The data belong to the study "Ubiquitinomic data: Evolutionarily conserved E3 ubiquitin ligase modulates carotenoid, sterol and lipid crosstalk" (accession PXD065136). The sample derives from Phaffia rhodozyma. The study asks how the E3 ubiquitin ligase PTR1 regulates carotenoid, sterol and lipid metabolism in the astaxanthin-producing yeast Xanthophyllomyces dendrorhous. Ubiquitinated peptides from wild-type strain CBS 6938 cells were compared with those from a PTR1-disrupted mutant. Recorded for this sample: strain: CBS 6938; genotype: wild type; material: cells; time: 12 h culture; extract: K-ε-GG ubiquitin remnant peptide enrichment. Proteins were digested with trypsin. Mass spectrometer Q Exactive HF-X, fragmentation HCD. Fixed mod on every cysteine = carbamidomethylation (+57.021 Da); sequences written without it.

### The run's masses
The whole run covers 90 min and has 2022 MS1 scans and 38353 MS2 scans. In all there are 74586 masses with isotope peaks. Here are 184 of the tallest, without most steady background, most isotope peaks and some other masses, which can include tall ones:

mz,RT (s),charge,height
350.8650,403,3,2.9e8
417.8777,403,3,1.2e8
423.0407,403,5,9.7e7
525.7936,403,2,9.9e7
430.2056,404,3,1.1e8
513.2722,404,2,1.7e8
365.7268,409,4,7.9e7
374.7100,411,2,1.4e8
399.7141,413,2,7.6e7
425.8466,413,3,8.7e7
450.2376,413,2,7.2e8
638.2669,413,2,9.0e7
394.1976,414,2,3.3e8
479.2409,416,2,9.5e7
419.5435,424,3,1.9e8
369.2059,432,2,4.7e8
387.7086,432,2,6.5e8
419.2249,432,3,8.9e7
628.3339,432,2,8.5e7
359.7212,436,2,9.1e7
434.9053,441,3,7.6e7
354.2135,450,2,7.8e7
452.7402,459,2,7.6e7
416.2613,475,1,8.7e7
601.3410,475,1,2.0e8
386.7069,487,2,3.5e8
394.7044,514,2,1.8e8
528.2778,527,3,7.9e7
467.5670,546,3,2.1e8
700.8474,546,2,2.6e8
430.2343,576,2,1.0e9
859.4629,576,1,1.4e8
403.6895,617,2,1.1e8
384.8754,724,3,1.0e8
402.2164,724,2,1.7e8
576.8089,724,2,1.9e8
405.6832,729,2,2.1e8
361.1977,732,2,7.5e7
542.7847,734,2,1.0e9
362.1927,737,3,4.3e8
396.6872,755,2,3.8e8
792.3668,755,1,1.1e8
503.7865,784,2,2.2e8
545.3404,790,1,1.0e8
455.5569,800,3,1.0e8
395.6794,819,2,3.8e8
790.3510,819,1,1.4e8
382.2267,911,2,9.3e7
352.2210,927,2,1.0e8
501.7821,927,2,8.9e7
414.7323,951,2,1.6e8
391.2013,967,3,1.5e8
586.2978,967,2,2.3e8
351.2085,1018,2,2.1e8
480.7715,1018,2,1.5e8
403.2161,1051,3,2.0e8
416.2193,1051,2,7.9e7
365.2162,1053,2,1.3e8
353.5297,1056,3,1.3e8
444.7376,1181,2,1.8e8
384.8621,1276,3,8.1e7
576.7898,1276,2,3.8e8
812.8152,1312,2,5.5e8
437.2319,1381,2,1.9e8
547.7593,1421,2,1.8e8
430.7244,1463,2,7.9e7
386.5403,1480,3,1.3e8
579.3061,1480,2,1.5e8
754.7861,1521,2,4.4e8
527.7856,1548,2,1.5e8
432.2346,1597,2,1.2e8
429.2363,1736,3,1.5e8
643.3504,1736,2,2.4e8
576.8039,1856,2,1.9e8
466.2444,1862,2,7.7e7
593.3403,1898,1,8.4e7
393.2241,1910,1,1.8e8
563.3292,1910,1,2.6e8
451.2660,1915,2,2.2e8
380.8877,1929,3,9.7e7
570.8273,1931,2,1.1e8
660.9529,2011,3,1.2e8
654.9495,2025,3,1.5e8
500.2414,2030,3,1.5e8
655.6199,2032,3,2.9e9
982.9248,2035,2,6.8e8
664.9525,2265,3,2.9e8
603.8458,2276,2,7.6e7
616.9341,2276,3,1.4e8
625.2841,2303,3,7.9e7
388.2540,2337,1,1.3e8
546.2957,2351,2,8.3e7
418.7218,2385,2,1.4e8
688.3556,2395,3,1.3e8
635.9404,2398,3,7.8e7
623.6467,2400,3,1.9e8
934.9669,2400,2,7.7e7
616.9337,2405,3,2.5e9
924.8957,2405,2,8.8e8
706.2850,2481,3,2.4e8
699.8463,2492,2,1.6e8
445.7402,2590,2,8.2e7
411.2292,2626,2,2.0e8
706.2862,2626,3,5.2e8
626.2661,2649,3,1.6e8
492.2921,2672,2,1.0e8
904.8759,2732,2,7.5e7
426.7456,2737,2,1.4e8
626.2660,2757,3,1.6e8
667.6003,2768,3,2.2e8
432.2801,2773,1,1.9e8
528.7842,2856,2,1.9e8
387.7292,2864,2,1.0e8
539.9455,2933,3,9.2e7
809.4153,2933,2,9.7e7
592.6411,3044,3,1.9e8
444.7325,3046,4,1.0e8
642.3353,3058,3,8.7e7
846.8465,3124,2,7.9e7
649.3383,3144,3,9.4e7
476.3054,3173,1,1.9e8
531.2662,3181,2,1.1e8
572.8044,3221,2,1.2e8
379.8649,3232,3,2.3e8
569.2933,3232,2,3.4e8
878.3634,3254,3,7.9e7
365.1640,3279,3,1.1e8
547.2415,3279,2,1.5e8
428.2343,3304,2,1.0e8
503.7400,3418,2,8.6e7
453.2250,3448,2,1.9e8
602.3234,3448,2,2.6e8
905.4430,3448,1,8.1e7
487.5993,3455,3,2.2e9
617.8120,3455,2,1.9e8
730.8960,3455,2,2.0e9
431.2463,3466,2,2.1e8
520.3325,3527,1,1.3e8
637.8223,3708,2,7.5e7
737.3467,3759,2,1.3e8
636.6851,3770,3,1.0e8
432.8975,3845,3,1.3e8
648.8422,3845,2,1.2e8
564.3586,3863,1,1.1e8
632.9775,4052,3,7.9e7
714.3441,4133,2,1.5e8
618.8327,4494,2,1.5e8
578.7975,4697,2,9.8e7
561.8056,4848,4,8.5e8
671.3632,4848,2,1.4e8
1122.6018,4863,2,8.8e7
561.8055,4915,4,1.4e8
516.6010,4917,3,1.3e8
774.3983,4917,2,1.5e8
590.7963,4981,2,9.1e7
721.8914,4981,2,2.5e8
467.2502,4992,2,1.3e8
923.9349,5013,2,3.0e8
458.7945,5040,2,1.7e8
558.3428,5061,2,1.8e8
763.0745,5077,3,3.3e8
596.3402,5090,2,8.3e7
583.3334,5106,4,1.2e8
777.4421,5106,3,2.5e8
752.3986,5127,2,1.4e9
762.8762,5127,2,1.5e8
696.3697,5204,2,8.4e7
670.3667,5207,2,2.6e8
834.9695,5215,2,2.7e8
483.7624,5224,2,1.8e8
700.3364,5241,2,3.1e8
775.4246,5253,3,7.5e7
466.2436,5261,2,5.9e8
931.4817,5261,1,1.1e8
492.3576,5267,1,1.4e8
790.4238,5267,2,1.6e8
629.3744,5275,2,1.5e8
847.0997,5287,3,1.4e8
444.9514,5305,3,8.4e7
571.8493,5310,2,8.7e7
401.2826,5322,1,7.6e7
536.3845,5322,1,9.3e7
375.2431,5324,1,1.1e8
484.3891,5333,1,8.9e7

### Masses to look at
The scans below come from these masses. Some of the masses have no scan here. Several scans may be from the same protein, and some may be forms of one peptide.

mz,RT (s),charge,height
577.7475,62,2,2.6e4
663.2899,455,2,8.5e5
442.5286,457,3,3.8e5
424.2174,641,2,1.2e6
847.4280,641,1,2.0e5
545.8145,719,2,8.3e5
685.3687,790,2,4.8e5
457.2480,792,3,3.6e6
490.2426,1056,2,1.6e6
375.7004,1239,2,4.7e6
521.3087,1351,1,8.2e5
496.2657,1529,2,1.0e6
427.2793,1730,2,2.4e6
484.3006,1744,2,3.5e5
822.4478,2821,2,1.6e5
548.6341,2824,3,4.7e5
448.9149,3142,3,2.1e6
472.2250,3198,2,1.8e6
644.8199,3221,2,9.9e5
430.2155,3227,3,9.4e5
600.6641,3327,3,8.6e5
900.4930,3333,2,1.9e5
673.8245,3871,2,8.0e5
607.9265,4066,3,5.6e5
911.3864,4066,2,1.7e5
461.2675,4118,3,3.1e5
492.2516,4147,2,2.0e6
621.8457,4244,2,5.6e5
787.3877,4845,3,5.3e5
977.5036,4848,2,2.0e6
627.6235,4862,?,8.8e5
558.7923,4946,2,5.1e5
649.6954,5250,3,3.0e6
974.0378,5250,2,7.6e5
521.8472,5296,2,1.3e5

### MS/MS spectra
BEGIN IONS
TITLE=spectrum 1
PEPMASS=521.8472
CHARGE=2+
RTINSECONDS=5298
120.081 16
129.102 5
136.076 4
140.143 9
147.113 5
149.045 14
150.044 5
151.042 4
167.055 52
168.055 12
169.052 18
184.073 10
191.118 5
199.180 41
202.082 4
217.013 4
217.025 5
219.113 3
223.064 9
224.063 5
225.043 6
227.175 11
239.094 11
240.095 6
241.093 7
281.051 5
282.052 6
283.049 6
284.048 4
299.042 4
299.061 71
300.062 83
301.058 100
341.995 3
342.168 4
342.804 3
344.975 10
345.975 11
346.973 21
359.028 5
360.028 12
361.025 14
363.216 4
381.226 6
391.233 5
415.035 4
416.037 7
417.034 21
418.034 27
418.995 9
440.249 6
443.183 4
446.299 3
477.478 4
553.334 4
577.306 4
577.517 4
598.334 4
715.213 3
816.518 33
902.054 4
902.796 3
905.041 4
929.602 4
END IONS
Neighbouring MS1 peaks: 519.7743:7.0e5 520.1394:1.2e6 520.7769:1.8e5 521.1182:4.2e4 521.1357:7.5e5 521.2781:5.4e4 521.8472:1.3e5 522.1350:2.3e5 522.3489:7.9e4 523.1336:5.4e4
Peak assignments: 129.102 = y1-H2O, 147.113 = y1, 199.180 = a2, 227.175 = b2, 446.299 = y4, 816.518 = y8, 929.602 = y9
First choice: LLGSILSLVK (0.90)
Source protein: Poly(A) polymerase (A0A0F7SH92, Phaffia rhodozyma)

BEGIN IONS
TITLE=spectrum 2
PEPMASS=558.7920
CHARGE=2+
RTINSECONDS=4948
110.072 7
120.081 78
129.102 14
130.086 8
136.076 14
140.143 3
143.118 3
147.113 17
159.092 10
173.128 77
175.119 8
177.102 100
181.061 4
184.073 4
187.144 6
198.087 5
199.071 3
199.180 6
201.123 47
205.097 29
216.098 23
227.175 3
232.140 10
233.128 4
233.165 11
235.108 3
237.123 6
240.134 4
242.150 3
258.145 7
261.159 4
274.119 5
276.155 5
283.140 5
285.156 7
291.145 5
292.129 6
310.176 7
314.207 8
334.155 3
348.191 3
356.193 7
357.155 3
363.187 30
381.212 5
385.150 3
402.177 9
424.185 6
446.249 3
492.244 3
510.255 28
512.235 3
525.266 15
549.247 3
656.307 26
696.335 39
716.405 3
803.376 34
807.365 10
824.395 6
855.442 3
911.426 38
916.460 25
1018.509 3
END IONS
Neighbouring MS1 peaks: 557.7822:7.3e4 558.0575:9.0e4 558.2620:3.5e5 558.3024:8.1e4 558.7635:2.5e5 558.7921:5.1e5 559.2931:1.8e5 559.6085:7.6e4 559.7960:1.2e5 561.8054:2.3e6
Peak assignments: 120.081 = immonium F, 129.102 = y1-H2O, 130.086 = y1-NH3, 136.076 = immonium Y, 147.113 = y1, 173.128 = a2, 198.087 = int GSA-H2O, 199.180 = int LL-CO, 201.123 = b2, 216.098 = int GSA, 227.175 = int LL, 233.165 = int LF-CO, 235.108 = int AY, 261.159 = int LF, 310.176 = y2, 314.207 = b3, 381.212 = y3, 525.266 = y5, 656.307 = y6, 803.376 = y7, 916.460 = y8
First choice: SLLFMGSAYK (0.99)
Source protein: Heparinase II/III-like (A0A0F7SH99, Phaffia rhodozyma)

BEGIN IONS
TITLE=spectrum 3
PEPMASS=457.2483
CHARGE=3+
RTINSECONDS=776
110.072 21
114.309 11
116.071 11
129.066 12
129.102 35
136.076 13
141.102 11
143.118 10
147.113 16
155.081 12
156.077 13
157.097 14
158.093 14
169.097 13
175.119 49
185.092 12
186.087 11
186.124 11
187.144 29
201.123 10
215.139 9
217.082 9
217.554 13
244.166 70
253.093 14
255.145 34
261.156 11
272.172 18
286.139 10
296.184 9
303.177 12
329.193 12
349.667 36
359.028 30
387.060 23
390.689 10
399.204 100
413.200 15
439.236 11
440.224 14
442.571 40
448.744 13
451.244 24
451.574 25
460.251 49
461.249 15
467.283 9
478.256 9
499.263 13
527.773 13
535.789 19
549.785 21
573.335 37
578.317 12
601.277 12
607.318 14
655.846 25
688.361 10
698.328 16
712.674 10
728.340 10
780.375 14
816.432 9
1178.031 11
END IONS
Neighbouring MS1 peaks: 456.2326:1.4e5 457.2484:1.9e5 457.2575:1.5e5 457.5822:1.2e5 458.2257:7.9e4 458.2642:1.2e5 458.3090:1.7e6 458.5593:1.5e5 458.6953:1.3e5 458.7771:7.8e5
Peak assignments: 158.093 = y1-NH3, 175.119 = y1, 255.145 = y2-NH3, 272.172 = y2, 286.139 = int STP, 296.184 = b2-NH3, 390.689 = b7-NH3²⁺, 399.204 = b7²⁺, 451.244 = precursor-H2O³⁺, 451.574 = precursor-NH3³⁺, 460.251 = y4, 467.283 = b4, 499.263 = b9²⁺, 549.785 = b10²⁺, 573.335 = y5, 578.317 = b5-NH3, 607.318 = y11²⁺, 688.361 = y6, 780.375 = b7-NH3
First choice: RRPGQSDISTPR (0.99)
Source protein: Chorismate synthase (A0A0F7SF34, Phaffia rhodozyma)

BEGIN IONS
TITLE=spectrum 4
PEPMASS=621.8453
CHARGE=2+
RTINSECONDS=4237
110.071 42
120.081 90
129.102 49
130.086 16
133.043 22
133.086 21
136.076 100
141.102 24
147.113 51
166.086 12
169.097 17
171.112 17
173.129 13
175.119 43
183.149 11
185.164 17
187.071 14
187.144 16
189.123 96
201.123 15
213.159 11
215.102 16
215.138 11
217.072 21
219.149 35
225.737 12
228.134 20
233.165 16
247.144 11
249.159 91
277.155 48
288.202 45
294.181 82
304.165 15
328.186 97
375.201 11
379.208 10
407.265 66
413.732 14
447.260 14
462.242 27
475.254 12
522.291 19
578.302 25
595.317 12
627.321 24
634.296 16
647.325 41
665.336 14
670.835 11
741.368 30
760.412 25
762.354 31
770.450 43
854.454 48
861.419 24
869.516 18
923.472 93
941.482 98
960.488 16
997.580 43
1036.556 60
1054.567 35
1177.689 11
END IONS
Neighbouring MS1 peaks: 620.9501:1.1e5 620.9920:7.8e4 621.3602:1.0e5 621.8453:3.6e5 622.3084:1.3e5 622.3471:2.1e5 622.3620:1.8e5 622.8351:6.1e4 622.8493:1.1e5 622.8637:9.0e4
Peak assignments: 110.071 = immonium H, 136.076 = immonium Y, 171.112 = y2-H2O, 189.123 = y2, 249.159 = a2, 277.155 = b2, 462.242 = b9-H2O²⁺, 475.254 = y10-NH3²⁺, 627.321 = b6, 741.368 = b7, 854.454 = b8, 923.472 = b9-H2O, 941.482 = b9, 1036.556 = b10-H2O, 1054.567 = b10
First choice: YLAAAHNISIVA (0.99)
Source protein: Chorismate synthase (A0A0F7SF34, Phaffia rhodozyma)

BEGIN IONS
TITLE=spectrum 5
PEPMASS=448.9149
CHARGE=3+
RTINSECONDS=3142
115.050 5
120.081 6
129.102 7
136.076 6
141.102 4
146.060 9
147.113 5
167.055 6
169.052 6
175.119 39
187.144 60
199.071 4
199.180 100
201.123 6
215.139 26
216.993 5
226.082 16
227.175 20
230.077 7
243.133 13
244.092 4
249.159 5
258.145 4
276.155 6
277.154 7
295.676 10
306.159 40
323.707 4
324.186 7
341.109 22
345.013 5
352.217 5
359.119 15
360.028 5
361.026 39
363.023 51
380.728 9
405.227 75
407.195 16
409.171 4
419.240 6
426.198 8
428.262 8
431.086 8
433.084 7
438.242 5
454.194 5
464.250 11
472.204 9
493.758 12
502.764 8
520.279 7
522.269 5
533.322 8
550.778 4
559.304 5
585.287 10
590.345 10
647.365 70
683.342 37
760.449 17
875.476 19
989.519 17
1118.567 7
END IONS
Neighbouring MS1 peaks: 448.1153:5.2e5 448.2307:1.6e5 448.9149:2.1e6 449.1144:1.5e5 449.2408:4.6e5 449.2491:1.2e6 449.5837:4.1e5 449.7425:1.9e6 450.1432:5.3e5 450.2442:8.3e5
Peak assignments: 175.119 = y1, 199.180 = a2, 215.139 = int IE-CO, 226.082 = int EN-H2O, 227.175 = b2, 230.077 = int ND, 243.133 = int IE, 244.092 = int EN, 306.159 = y2, 324.186 = y4²⁺, 341.109 = int END-H2O, 359.119 = int END, 380.728 = y5²⁺, 405.227 = y3, 438.242 = y6²⁺, 472.204 = int IEND, 550.778 = y8-H2O²⁺, 585.287 = b5, 647.365 = y4, 760.449 = y5, 875.476 = y6, 989.519 = y7, 1118.567 = y8
First choice: LIENDIK(gg)VMR (0.99)
Source protein: 26S proteasome regulatory subunit 6A (A0A0F7SF99, Phaffia rhodozyma)

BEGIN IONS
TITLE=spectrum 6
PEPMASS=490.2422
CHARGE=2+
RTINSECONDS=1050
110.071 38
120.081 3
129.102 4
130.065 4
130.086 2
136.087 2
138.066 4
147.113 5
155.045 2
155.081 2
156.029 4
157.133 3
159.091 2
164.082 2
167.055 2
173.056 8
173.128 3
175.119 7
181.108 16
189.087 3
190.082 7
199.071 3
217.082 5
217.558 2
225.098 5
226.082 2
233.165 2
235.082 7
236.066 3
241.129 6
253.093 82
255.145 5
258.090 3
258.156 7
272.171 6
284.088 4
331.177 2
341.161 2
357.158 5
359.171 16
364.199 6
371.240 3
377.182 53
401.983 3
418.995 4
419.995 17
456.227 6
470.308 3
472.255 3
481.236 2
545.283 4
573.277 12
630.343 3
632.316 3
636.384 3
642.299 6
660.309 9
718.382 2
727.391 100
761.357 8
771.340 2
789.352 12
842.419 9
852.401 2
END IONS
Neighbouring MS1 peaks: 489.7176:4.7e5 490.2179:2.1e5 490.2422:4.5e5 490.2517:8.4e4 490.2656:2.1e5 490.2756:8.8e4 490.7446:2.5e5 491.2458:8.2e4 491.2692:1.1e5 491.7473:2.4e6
Peak assignments: 110.071 = immonium H, 175.119 = y1, 225.098 = a2, 235.082 = b2-H2O, 253.093 = b2, 255.145 = y2-NH3, 258.090 = int PC, 272.171 = y2, 357.158 = int PCV, 364.199 = y6²⁺, 371.240 = y3, 456.227 = int PCVV, 470.308 = y4, 481.236 = precursor-H2O²⁺, 630.343 = y5, 727.391 = y6, 842.419 = y7
First choice: HDPCVVPR (0.99)
Source protein: Chorismate synthase (A0A0F7SF34, Phaffia rhodozyma)

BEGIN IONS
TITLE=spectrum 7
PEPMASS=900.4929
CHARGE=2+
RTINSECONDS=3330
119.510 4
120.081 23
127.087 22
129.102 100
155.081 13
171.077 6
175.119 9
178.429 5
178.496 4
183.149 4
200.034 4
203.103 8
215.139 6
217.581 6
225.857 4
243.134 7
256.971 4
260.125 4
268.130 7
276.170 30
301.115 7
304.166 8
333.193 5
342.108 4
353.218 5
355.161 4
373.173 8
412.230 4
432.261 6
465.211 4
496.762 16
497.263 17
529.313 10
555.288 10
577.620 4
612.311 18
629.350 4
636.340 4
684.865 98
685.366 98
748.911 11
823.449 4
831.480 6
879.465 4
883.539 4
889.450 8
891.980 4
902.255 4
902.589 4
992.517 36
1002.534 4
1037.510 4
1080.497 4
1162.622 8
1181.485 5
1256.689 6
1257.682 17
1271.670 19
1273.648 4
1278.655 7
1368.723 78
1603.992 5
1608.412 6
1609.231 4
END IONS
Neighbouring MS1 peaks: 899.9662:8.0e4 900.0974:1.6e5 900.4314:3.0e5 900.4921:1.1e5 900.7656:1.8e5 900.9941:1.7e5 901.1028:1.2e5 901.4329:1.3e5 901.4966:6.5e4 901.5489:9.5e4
Peak assignments: 120.081 = immonium F, 129.102 = a2, 175.119 = y1, 215.139 = int TI, 276.170 = a3, 304.166 = b3, 333.193 = int GFK, 432.261 = b4, 529.313 = b5, 636.340 = y12²⁺, 684.865 = y13²⁺, 685.366 = y13²⁺ isotope, 748.911 = y14²⁺, 889.450 = y8, 891.980 = precursor-NH3²⁺, 1002.534 = y9, 1271.670 = y12, 1368.723 = y13
First choice: VGFKPPATISQAQQTAR (0.90)
Source protein: Chorismate synthase (A0A0F7SF34, Phaffia rhodozyma)

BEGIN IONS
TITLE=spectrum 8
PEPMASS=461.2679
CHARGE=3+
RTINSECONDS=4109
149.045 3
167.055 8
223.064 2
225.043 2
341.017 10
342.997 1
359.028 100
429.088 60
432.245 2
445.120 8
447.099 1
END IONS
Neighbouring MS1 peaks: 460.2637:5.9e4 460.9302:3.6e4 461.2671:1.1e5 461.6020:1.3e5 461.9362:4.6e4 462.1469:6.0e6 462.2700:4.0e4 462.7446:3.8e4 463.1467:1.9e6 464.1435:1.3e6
Peak assignments: 432.245 = y4
First choice: LLAHAMLSIPSTK (0.40); none of these (0.60)
Source protein: Chorismate synthase (A0A0F7SF34, Phaffia rhodozyma), if the peptide is right

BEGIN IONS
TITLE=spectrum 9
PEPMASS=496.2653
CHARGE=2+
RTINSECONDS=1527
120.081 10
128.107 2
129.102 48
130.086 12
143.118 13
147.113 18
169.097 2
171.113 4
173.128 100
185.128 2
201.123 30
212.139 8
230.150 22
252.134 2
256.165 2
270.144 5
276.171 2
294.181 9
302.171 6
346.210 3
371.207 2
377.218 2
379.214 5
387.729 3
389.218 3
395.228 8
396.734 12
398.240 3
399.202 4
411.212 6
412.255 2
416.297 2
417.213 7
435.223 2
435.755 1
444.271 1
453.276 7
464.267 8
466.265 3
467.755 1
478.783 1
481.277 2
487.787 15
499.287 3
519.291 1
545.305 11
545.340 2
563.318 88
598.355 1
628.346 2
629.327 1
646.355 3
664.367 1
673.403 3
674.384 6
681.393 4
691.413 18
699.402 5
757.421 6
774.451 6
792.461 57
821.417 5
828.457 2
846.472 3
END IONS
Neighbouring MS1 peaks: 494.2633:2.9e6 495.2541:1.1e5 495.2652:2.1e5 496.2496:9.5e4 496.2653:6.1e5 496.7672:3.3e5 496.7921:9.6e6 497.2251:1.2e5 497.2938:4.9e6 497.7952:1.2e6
Peak assignments: 129.102 = y1-H2O, 130.086 = y1-NH3, 143.118 = a2, 147.113 = y1, 171.113 = b2, 379.214 = y6-CH4SO²⁺, 411.212 = y6²⁺, 416.297 = y3, 435.755 = y7-CH4SO²⁺, 464.267 = precursor-CH4SO²⁺, 467.755 = y7²⁺, 545.340 = y4, 674.384 = y5, 757.421 = y6-CH4SO, 821.417 = y6
First choice: GLM(ox)EELRK (0.90)
Source protein: Poly(A) polymerase (A0A0F7SH92, Phaffia rhodozyma)
Probably co-isolated: SLTKPATFK (2+, m/z 496.79): 201.123 = b2, 294.181 = y2, 302.171 = b3, 395.228 = y3, 466.265 = y4, 563.318 = y5, 598.355 = b6, 691.413 = y6, 699.402 = b7, 792.461 = y7, 846.472 = b8

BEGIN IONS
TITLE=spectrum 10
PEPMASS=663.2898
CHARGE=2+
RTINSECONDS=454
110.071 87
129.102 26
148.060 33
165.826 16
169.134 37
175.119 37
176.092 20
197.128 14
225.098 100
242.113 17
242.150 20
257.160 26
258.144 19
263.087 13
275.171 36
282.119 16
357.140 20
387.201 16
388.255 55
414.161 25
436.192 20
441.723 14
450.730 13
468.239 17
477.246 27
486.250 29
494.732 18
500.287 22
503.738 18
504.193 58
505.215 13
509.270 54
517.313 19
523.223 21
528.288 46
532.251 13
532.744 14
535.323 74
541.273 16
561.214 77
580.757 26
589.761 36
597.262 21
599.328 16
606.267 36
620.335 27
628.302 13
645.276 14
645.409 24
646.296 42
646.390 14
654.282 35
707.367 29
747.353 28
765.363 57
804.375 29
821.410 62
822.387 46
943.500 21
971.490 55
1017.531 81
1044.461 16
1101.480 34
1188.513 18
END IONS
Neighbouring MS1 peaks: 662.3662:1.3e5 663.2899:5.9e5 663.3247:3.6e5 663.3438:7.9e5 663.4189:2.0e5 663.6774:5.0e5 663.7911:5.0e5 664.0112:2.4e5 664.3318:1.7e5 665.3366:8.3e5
Peak assignments: 110.071 = immonium H, 148.060 = y1, 225.098 = b2, 242.113 = int SGP, 263.087 = y2, 282.119 = b3, 357.140 = int PSGD, 387.201 = int GSK(gg), 436.192 = b5, 494.732 = b10-H2O²⁺, 503.738 = b10²⁺, 504.193 = y5, 505.215 = b6-H2O, 523.223 = b6, 532.251 = b11²⁺, 541.273 = int PGSK(gg)G, 561.214 = y6, 580.757 = b12-H2O²⁺, 589.761 = b12²⁺, 654.282 = precursor-H2O²⁺, 747.353 = b7-H2O, 765.363 = b7, 804.375 = b8-H2O, 822.387 = b8, 1044.461 = y10, 1101.480 = y11, 1188.513 = y12
First choice: HSGPGSK(gg)GPSGDE (0.99)
Source protein: Chorismate synthase (A0A0F7SF34, Phaffia rhodozyma)

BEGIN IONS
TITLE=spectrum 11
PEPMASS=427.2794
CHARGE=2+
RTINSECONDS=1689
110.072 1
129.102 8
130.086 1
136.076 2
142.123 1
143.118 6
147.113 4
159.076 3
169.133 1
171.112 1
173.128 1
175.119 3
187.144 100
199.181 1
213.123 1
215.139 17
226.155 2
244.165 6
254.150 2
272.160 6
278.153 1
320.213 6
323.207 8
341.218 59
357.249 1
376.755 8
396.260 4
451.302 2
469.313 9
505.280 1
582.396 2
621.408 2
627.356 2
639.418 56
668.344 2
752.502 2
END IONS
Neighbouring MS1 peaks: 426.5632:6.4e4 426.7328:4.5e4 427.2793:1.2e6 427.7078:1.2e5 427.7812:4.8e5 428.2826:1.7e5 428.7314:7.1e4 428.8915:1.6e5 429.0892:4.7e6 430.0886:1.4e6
Peak assignments: 129.102 = y1-H2O, 130.086 = y1-NH3, 143.118 = int LG-CO, 147.113 = y1, 171.112 = int LG, 187.144 = a2, 215.139 = b2, 226.155 = y2-H2O, 244.165 = y2, 254.150 = b3-H2O, 272.160 = b3, 320.213 = y6²⁺, 323.207 = y3-H2O, 341.218 = y3, 376.755 = y7²⁺, 396.260 = int GIKP, 451.302 = y4-H2O, 469.313 = y4, 582.396 = y5, 639.418 = y6, 752.502 = y7
First choice: TLGIKPPK (0.99)
Source protein: 26S proteasome regulatory subunit 6A (A0A0F7SF99, Phaffia rhodozyma)

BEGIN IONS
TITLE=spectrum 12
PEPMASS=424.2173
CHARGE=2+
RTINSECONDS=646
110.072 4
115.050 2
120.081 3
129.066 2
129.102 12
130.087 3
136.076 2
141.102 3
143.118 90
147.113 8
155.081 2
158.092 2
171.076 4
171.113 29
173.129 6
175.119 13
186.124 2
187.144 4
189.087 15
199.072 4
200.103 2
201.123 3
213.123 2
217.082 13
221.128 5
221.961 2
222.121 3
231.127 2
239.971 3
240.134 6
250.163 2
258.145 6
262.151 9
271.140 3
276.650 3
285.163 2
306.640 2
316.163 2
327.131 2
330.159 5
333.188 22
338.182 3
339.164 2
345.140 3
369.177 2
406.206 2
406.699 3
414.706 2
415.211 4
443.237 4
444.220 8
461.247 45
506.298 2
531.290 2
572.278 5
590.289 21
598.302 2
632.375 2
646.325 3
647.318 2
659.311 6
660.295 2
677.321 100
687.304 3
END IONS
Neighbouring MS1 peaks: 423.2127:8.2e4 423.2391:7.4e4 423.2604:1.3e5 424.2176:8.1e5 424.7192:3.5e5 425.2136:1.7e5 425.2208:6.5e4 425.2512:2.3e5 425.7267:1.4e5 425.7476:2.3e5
Peak assignments: 143.118 = a2, 158.092 = y1-NH3, 171.113 = b2, 173.129 = int LS-CO, 175.119 = y1, 189.087 = int SE-CO, 199.072 = int SE-H2O, 200.103 = int QA, 201.123 = int LS, 217.082 = int SE, 222.121 = y4-H2O²⁺, 231.127 = y4²⁺, 240.134 = b3-H2O, 258.145 = b3, 262.151 = y2, 316.163 = y3-NH3, 327.131 = int SEQ-H2O, 330.159 = y6-H2O²⁺, 333.188 = y3, 339.164 = y6²⁺, 345.140 = int SEQ, 369.177 = b4-H2O, 415.211 = precursor-H2O²⁺, 443.237 = y4-H2O, 444.220 = y4-NH3, 461.247 = y4, 572.278 = y5-H2O, 590.289 = y5, 659.311 = y6-H2O, 660.295 = y6-NH3, 677.321 = y6
First choice: GLSEQASR (0.95)
Source protein: Poly(A) polymerase (A0A0F7SH92, Phaffia rhodozyma)

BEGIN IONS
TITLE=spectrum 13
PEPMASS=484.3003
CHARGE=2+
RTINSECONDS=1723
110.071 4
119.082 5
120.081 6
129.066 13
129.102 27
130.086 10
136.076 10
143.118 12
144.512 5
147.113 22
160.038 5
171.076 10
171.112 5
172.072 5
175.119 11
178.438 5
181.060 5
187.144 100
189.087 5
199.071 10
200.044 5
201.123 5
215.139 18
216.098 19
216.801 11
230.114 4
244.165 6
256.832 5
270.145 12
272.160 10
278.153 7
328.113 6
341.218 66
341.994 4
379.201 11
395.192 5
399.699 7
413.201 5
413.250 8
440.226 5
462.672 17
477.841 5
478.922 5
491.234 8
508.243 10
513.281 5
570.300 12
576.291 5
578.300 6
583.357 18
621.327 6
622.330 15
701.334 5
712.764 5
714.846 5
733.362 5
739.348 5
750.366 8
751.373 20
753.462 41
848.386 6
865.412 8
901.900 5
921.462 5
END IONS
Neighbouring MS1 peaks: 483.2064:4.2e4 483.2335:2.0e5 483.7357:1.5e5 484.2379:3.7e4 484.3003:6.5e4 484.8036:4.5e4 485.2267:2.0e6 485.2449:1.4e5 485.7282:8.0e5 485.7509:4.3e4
Compared with scan 11, this peptide measures about 114.04 Da heavier. The peaks in common include that scan's b2, b3, y1, y2 and y3. Moved by the same mass: scan 11's y4 to 583.357, y6 to 753.462.
Peak assignments: 129.102 = y1-H2O, 130.086 = y1-NH3, 143.118 = int LG-CO, 147.113 = y1, 171.112 = int LG, 187.144 = a2, 215.139 = b2, 244.165 = y2, 272.160 = b3, 341.218 = y3, 413.250 = int GIK(gg), 583.357 = y4, 753.462 = y6
First choice: TLGIK(gg)PPK (0.99)
Source protein: 26S proteasome regulatory subunit 6A (A0A0F7SF99, Phaffia rhodozyma)
Probably co-isolated: TNELETMK (2+, m/z 483.23): 216.098 = b2, 278.153 = y2, 379.201 = y3, 508.243 = y4, 621.327 = y5, 750.366 = y6

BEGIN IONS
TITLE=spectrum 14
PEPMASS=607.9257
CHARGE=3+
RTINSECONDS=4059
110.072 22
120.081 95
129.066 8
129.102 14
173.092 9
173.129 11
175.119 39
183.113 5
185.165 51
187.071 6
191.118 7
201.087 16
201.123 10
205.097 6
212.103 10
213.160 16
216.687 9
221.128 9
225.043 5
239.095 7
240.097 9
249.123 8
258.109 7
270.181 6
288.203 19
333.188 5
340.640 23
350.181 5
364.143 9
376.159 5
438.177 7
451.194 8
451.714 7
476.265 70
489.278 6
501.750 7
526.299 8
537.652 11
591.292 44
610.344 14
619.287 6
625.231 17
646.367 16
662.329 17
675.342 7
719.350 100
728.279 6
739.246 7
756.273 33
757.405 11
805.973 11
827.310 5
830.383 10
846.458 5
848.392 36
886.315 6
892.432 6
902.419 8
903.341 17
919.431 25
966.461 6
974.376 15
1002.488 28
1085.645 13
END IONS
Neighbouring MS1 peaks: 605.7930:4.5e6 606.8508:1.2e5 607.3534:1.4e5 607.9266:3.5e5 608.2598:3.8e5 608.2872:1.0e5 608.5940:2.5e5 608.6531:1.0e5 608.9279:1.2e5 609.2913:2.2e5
Peak assignments: 110.072 = immonium H, 120.081 = immonium F, 129.066 = int GA, 173.092 = int AE-CO, 175.119 = y1, 187.071 = int EG, 201.087 = int AE, 240.097 = int AEG-H2O, 258.109 = int AEG, 288.203 = y2, 476.265 = y4, 591.292 = y5, 625.231 = b6, 662.329 = y6, 719.350 = y7, 728.279 = a7, 739.246 = b7-NH3, 756.273 = b7, 830.383 = y8-H2O, 848.392 = y8, 886.315 = b8-NH3, 903.341 = b8, 919.431 = y9, 974.376 = b9
First choice: GSNHNDMFAEGADGMLR (0.99)
Source protein: Chorismate synthase (A0A0F7SF34, Phaffia rhodozyma)

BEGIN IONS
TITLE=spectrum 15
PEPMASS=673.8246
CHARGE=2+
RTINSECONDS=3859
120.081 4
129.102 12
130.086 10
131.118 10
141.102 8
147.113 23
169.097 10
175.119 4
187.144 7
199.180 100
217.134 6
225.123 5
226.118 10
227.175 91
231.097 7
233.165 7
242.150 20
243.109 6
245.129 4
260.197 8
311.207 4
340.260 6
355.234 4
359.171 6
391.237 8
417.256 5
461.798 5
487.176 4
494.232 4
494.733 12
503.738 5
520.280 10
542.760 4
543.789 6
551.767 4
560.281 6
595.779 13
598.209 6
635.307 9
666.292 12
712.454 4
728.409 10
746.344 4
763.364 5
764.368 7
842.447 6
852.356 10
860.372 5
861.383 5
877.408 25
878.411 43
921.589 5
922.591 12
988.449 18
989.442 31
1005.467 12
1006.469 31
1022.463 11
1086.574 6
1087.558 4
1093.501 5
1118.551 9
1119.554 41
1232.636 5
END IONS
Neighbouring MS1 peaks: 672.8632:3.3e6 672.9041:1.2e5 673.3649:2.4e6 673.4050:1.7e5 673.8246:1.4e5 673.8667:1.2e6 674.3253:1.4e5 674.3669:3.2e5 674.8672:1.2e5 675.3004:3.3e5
Peak assignments: 120.081 = immonium F, 129.102 = a2, 130.086 = y1-NH3, 147.113 = y1, 595.779 = y11²⁺, 666.292 = y5, 852.356 = y7, 1022.463 = y9, 1093.501 = y10
First choice: GVPAGLGEPCFDK (0.90)
Source protein: Chorismate synthase (A0A0F7SF34, Phaffia rhodozyma)

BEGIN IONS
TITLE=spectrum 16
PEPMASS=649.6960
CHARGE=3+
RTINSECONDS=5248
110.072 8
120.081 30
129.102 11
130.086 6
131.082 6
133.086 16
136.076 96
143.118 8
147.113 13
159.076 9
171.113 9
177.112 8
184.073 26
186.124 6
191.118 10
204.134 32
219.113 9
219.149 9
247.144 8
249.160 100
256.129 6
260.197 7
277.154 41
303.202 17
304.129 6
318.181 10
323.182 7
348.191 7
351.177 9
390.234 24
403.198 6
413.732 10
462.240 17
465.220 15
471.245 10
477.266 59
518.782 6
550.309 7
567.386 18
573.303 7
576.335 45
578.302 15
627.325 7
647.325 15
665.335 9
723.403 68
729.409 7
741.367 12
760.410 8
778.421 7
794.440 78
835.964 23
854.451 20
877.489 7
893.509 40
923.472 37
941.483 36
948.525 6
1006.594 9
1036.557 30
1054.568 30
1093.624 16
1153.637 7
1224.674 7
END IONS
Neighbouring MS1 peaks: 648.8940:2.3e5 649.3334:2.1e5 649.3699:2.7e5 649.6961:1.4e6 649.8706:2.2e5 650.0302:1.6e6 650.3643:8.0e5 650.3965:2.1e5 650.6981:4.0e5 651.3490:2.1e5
Compared with scan 4, this peptide measures about 704.39 Da heavier. Recurring here: scan 4's b2, b6, b7, b8, b9 and b10. Moved by the same mass: scan 4's y2 to 893.509 (y9 here).
Peak assignments: 110.072 = immonium H, 120.081 = immonium F, 129.102 = y1-H2O, 130.086 = y1-NH3, 136.076 = immonium Y, 143.118 = int VA-CO, 147.113 = y1, 171.113 = int VA, 186.124 = y2-H2O, 191.118 = int AF-CO, 204.134 = y2, 219.113 = int AF, 219.149 = int FV-CO, 247.144 = int FV, 249.160 = a2, 277.154 = b2, 303.202 = y3, 318.181 = int VAF, 348.191 = b3, 351.177 = int AAAH, 390.234 = y4, 462.240 = b9-H2O²⁺, 471.245 = b9²⁺, 477.266 = y5, 518.782 = b10-H2O²⁺, 576.335 = y6, 627.325 = b6, 723.403 = y7, 729.409 = y14²⁺, 741.367 = b7, 794.440 = y8, 835.964 = y17²⁺, 854.451 = b8, 893.509 = y9, 923.472 = b9-H2O, 941.483 = b9, 1006.594 = y10, 1036.557 = b10-H2O, 1054.568 = b10, 1093.624 = y11, 1153.637 = b11, 1224.674 = b12
First choice: YLAAAHNISIVAFVSSVGK (0.99)
Source protein: Chorismate synthase (A0A0F7SF34, Phaffia rhodozyma)

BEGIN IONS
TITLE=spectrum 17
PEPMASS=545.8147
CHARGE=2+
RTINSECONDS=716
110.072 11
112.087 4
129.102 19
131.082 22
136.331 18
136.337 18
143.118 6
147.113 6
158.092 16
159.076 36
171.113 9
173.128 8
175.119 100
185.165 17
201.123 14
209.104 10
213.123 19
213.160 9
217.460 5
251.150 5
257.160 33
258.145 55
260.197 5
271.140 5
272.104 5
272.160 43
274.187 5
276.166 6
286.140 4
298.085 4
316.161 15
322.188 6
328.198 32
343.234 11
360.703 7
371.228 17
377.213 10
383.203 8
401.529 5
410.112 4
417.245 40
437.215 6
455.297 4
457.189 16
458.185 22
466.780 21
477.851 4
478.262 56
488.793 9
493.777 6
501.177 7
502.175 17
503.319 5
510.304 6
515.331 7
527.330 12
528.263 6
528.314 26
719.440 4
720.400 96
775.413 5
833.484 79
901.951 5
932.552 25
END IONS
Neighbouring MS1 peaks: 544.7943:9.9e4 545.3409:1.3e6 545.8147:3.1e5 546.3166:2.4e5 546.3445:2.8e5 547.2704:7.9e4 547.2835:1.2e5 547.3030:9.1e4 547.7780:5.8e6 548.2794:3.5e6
Peak assignments: 112.087 = immonium R-NH3, 131.082 = a2, 143.118 = int AV-CO, 158.092 = y1-NH3, 159.076 = b2, 171.113 = int AV, 175.119 = y1, 185.165 = int VI-CO, 213.160 = int VI, 258.145 = b3, 276.166 = y2, 343.234 = a4, 360.703 = y5²⁺, 371.228 = b4, 377.213 = y3, 417.245 = y6²⁺, 455.297 = int VIK(gg), 466.780 = y7²⁺, 478.262 = y4, 720.400 = y5, 833.484 = y6, 932.552 = y7
First choice: SAVIK(gg)TTTR (0.99)
Source protein: 26S proteasome regulatory subunit 6A (A0A0F7SF99, Phaffia rhodozyma)

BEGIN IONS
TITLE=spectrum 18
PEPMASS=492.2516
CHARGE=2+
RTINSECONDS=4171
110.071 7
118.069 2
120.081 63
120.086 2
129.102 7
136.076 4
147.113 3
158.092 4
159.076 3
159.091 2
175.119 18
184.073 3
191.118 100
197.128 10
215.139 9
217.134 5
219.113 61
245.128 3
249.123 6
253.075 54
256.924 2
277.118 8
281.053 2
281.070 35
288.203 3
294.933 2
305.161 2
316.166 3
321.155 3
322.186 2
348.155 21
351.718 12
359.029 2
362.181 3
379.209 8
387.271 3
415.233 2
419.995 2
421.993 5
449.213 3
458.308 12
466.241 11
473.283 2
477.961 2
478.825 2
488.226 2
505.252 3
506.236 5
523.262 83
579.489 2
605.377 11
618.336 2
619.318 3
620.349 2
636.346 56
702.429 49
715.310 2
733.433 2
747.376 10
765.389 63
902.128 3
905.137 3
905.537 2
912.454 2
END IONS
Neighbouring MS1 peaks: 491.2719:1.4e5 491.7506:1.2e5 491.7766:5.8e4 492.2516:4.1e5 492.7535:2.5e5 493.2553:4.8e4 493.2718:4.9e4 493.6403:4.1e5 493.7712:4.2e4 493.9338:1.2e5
Peak assignments: 120.081 = immonium F, 158.092 = y1-NH3, 175.119 = y1, 191.118 = a2, 219.113 = b2, 249.123 = int FE-CO, 277.118 = int FE, 305.161 = y2-NH3, 322.186 = y2, 348.155 = b3, 362.181 = y3-NH3, 379.209 = y3, 449.213 = y4-NH3, 466.241 = y4, 505.252 = y5-H2O, 506.236 = y5-NH3, 523.262 = y5, 618.336 = y6-H2O, 619.318 = y6-NH3, 636.346 = y6, 747.376 = y7-H2O, 765.389 = y7, 912.454 = y8
First choice: AFEIGSGFR (0.99)
Source protein: Chorismate synthase (A0A0F7SF34, Phaffia rhodozyma)

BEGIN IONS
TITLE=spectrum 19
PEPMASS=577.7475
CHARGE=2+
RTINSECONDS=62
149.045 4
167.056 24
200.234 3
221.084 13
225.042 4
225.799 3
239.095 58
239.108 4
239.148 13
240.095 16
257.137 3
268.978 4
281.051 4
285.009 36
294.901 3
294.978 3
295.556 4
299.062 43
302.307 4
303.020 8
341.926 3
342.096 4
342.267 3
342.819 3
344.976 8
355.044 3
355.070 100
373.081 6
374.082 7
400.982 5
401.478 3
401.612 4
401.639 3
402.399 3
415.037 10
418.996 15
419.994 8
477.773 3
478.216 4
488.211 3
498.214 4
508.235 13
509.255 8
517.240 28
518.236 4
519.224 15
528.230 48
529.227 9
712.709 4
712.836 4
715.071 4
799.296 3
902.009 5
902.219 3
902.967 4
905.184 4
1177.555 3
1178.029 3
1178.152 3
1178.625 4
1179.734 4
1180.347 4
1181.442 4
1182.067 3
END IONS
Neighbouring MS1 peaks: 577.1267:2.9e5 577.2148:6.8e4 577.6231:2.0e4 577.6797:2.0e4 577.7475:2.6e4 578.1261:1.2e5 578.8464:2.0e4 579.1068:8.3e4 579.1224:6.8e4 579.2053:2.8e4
Peak assignments: none made
First choice: no confident match

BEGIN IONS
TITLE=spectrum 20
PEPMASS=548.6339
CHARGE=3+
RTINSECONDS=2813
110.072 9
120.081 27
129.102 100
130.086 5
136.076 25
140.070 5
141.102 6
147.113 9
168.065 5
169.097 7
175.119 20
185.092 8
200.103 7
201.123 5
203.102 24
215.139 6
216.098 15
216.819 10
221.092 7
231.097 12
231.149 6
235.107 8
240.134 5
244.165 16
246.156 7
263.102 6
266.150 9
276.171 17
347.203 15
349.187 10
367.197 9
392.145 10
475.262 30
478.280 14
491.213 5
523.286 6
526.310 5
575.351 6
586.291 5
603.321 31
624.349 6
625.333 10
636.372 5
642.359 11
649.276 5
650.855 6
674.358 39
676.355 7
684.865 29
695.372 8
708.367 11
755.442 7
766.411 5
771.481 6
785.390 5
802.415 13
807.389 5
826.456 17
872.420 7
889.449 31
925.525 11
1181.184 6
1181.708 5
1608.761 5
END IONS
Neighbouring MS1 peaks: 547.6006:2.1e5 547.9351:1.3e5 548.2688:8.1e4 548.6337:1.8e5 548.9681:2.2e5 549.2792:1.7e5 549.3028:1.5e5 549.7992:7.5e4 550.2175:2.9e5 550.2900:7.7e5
Relative to scan 7, this peptide measures about 156.09 Da lighter. Shared peaks include scan 7's y1, y8 and y13²⁺. Shifted by that mass: scan 7's b4 to 276.171 (b2 here).
Peak assignments: 120.081 = immonium F, 141.102 = int PA-CO, 169.097 = int PA, 175.119 = y1, 200.103 = int QA, 201.123 = int IS, 215.139 = int TI, 216.098 = int SQ, 246.156 = y2, 266.150 = int PPA, 276.171 = b2, 347.203 = y3, 367.197 = int PPAT, 475.262 = y4, 586.291 = y5-NH3, 603.321 = y5, 624.349 = b6-H2O, 625.333 = b6-NH3, 642.359 = b6, 674.358 = y6, 676.355 = y13-NH3²⁺, 684.865 = y13²⁺, 755.442 = b7, 785.390 = y7-NH3, 802.415 = y7, 872.420 = y8-NH3, 889.449 = y8
First choice: FKPPATISQAQQTAR (0.98)
Source protein: Chorismate synthase (A0A0F7SF34, Phaffia rhodozyma)

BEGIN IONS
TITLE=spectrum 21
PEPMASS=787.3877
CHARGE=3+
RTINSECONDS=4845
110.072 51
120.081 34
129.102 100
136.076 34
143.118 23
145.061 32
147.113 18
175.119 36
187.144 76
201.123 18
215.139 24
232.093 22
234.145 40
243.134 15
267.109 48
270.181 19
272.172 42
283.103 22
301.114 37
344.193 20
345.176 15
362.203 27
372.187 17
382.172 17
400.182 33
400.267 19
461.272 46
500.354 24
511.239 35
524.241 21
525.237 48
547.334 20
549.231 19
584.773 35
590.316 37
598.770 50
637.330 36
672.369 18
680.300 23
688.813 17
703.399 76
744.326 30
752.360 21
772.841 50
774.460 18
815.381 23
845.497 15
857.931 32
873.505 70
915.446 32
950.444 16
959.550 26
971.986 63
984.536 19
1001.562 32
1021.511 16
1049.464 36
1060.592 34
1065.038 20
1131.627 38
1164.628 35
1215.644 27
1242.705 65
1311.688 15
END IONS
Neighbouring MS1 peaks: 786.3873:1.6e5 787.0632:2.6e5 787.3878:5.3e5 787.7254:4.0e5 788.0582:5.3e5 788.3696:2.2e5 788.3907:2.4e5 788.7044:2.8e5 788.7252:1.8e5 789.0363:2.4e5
Peak assignments: 110.072 = immonium H, 120.081 = immonium F, 129.102 = y1-H2O, 136.076 = immonium Y, 145.061 = b2, 147.113 = y1, 215.139 = int LE-CO, 232.093 = b3, 234.145 = y2, 243.134 = int LE, 267.109 = int HE, 301.114 = b4-H2O, 344.193 = y3-H2O, 345.176 = y3-NH3, 362.203 = y3, 400.182 = b5-H2O, 461.272 = y4, 525.237 = b10²⁺, 590.316 = y5, 598.770 = b11²⁺, 680.300 = b12²⁺, 703.399 = y6, 744.326 = b13²⁺, 772.841 = b14²⁺, 857.931 = y14²⁺, 873.505 = y8, 915.446 = y15²⁺, 950.444 = b17²⁺, 971.986 = y16²⁺, 984.536 = y9-NH3, 1001.562 = y9, 1021.511 = y17²⁺, 1049.464 = b10, 1065.038 = y18²⁺, 1164.628 = y10, 1311.688 = y11
First choice: SGSSVLDHEHFYQGILEVQSK (0.99)
Source protein: 26S proteasome regulatory subunit 6A (A0A0F7SF99, Phaffia rhodozyma)

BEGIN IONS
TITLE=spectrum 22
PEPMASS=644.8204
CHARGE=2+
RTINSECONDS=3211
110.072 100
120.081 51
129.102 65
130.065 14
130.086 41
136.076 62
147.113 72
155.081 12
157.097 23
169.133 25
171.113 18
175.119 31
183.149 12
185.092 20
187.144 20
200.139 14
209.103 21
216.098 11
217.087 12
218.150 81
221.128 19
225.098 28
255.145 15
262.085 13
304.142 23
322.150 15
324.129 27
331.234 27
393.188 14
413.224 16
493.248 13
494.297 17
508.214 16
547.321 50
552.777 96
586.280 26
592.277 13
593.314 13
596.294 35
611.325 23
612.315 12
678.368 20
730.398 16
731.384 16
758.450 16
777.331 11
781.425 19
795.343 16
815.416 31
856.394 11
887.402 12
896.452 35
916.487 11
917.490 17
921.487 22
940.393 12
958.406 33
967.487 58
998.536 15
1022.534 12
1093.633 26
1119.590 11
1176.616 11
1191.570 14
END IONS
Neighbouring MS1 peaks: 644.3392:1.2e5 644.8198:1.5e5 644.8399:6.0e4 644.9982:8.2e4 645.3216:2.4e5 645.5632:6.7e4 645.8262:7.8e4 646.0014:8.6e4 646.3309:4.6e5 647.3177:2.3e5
Peak assignments: 110.072 = immonium H, 129.102 = y1-H2O, 130.086 = y1-NH3, 136.076 = immonium Y, 147.113 = y1, 157.097 = a2, 185.092 = b2, 200.139 = y2-H2O, 209.103 = int HA, 218.150 = y2, 225.098 = int SH, 304.142 = b3-H2O, 322.150 = b3, 324.129 = int HAD, 331.234 = y3, 393.188 = b4, 494.297 = y4, 508.214 = b5, 552.777 = y9²⁺, 596.294 = y10²⁺, 777.331 = b7-H2O, 781.425 = y6, 795.343 = b7, 896.452 = y7, 940.393 = b8-H2O, 958.406 = b8, 967.487 = y8, 1191.570 = y10
First choice: PSHADWTYLAK (0.99)
Source protein: Chorismate synthase (A0A0F7SF34, Phaffia rhodozyma)

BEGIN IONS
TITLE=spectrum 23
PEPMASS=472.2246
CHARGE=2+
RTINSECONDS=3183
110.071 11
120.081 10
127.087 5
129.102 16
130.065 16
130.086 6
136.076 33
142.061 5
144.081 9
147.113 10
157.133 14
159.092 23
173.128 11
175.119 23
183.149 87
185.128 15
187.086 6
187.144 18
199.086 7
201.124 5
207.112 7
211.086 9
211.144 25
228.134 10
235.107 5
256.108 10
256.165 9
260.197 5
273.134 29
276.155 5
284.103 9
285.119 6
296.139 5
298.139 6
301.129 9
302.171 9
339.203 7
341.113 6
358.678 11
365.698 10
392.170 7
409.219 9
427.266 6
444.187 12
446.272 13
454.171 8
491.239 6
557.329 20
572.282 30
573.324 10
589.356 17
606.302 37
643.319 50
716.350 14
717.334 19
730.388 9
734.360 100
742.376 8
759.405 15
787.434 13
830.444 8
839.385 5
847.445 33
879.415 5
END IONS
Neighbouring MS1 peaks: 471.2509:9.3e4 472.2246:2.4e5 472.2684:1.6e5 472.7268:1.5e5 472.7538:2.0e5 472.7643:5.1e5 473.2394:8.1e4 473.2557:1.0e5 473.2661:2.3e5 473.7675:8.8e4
Peak assignments: 136.076 = immonium Y, 159.092 = immonium W, 175.119 = y1, 273.134 = a2, 284.103 = b2-NH3, 301.129 = b2, 409.219 = y3, 572.282 = y4, 643.319 = y5
First choice: NWAYAYR (0.98)
Source protein: Heparinase II/III-like (A0A0F7SH99, Phaffia rhodozyma)

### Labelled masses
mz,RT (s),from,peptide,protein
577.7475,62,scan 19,no label,-
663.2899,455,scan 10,HSGPGSK(gg)GPSGDE,Chorismate synthase (A0A0F7SF34)
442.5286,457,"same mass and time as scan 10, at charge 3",HSGPGSK(gg)GPSGDE,Chorismate synthase (A0A0F7SF34)
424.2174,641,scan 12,GLSEQASR,Poly(A) polymerase (A0A0F7SH92)
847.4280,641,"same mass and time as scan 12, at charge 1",GLSEQASR,Poly(A) polymerase (A0A0F7SH92)
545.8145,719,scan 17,SAVIK(gg)TTTR,26S proteasome regulatory subunit 6A (A0A0F7SF99)
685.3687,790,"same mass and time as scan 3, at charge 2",RRPGQSDISTPR,Chorismate synthase (A0A0F7SF34)
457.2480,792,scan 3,RRPGQSDISTPR,Chorismate synthase (A0A0F7SF34)
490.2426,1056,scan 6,HDPCVVPR,Chorismate synthase (A0A0F7SF34)
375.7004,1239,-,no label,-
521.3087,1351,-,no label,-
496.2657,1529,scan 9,GLM(ox)EELRK,Poly(A) polymerase (A0A0F7SH92)
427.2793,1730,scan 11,TLGIKPPK,26S proteasome regulatory subunit 6A (A0A0F7SF99)
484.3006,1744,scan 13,TLGIK(gg)PPK,26S proteasome regulatory subunit 6A (A0A0F7SF99)
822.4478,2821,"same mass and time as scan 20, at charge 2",FKPPATISQAQQTAR,Chorismate synthase (A0A0F7SF34)
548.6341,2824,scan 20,FKPPATISQAQQTAR,Chorismate synthase (A0A0F7SF34)
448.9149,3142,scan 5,LIENDIK(gg)VMR,26S proteasome regulatory subunit 6A (A0A0F7SF99)
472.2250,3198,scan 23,NWAYAYR,Heparinase II/III-like (A0A0F7SH99)
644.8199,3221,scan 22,PSHADWTYLAK,Chorismate synthase (A0A0F7SF34)
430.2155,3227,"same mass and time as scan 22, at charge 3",PSHADWTYLAK,Chorismate synthase (A0A0F7SF34)
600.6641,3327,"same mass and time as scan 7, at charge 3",VGFKPPATISQAQQTAR,Chorismate synthase (A0A0F7SF34)
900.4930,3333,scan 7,VGFKPPATISQAQQTAR,Chorismate synthase (A0A0F7SF34)
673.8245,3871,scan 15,GVPAGLGEPCFDK,Chorismate synthase (A0A0F7SF34)
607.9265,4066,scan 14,GSNHNDMFAEGADGMLR,Chorismate synthase (A0A0F7SF34)
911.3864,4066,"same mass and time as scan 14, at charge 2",GSNHNDMFAEGADGMLR,Chorismate synthase (A0A0F7SF34)
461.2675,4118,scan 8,LLAHAMLSIPSTK (only a guess),"Chorismate synthase (A0A0F7SF34), if the peptide is right"
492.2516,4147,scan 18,AFEIGSGFR,Chorismate synthase (A0A0F7SF34)
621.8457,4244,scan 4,YLAAAHNISIVA,Chorismate synthase (A0A0F7SF34)
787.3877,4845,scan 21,SGSSVLDHEHFYQGILEVQSK,26S proteasome regulatory subunit 6A (A0A0F7SF99)
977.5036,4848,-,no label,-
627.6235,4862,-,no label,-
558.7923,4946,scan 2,SLLFMGSAYK,Heparinase II/III-like (A0A0F7SH99)
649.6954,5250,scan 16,YLAAAHNISIVAFVSSVGK,Chorismate synthase (A0A0F7SF34)
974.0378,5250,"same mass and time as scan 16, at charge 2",YLAAAHNISIVAFVSSVGK,Chorismate synthase (A0A0F7SF34)
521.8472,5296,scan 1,LLGSILSLVK,Poly(A) polymerase (A0A0F7SH92)

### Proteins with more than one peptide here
- Scans 1, 9 and 12: 3 peptides of Poly(A) polymerase (A0A0F7SH92, Phaffia rhodozyma). These scans cover residues 30-37, 53-62 and 73-80 of its 635 residues.
- Scans 2 and 23: 2 peptides of Heparinase II/III-like (A0A0F7SH99, Phaffia rhodozyma). These scans cover residues 245-251 and 470-479 of its 812 residues.
- Scans 3, 4, 6, 7, 10, 14, 15, 16, 18, 20 and 22: 11 peptides of Chorismate synthase (A0A0F7SF34, Phaffia rhodozyma). These scans cover residues 52-63, 108-118, 148-166, 244-256, 273-281, 287-303, 326-342, 356-363 and 411-423 of its 423 residues. Scan 8 may belong here too.
- Scans 5, 11, 13, 17 and 21: 4 peptides of 26S proteasome regulatory subunit 6A (A0A0F7SF99, Phaffia rhodozyma). These scans cover residues 69-78, 142-150, 235-242 and 431-451 of its 460 residues.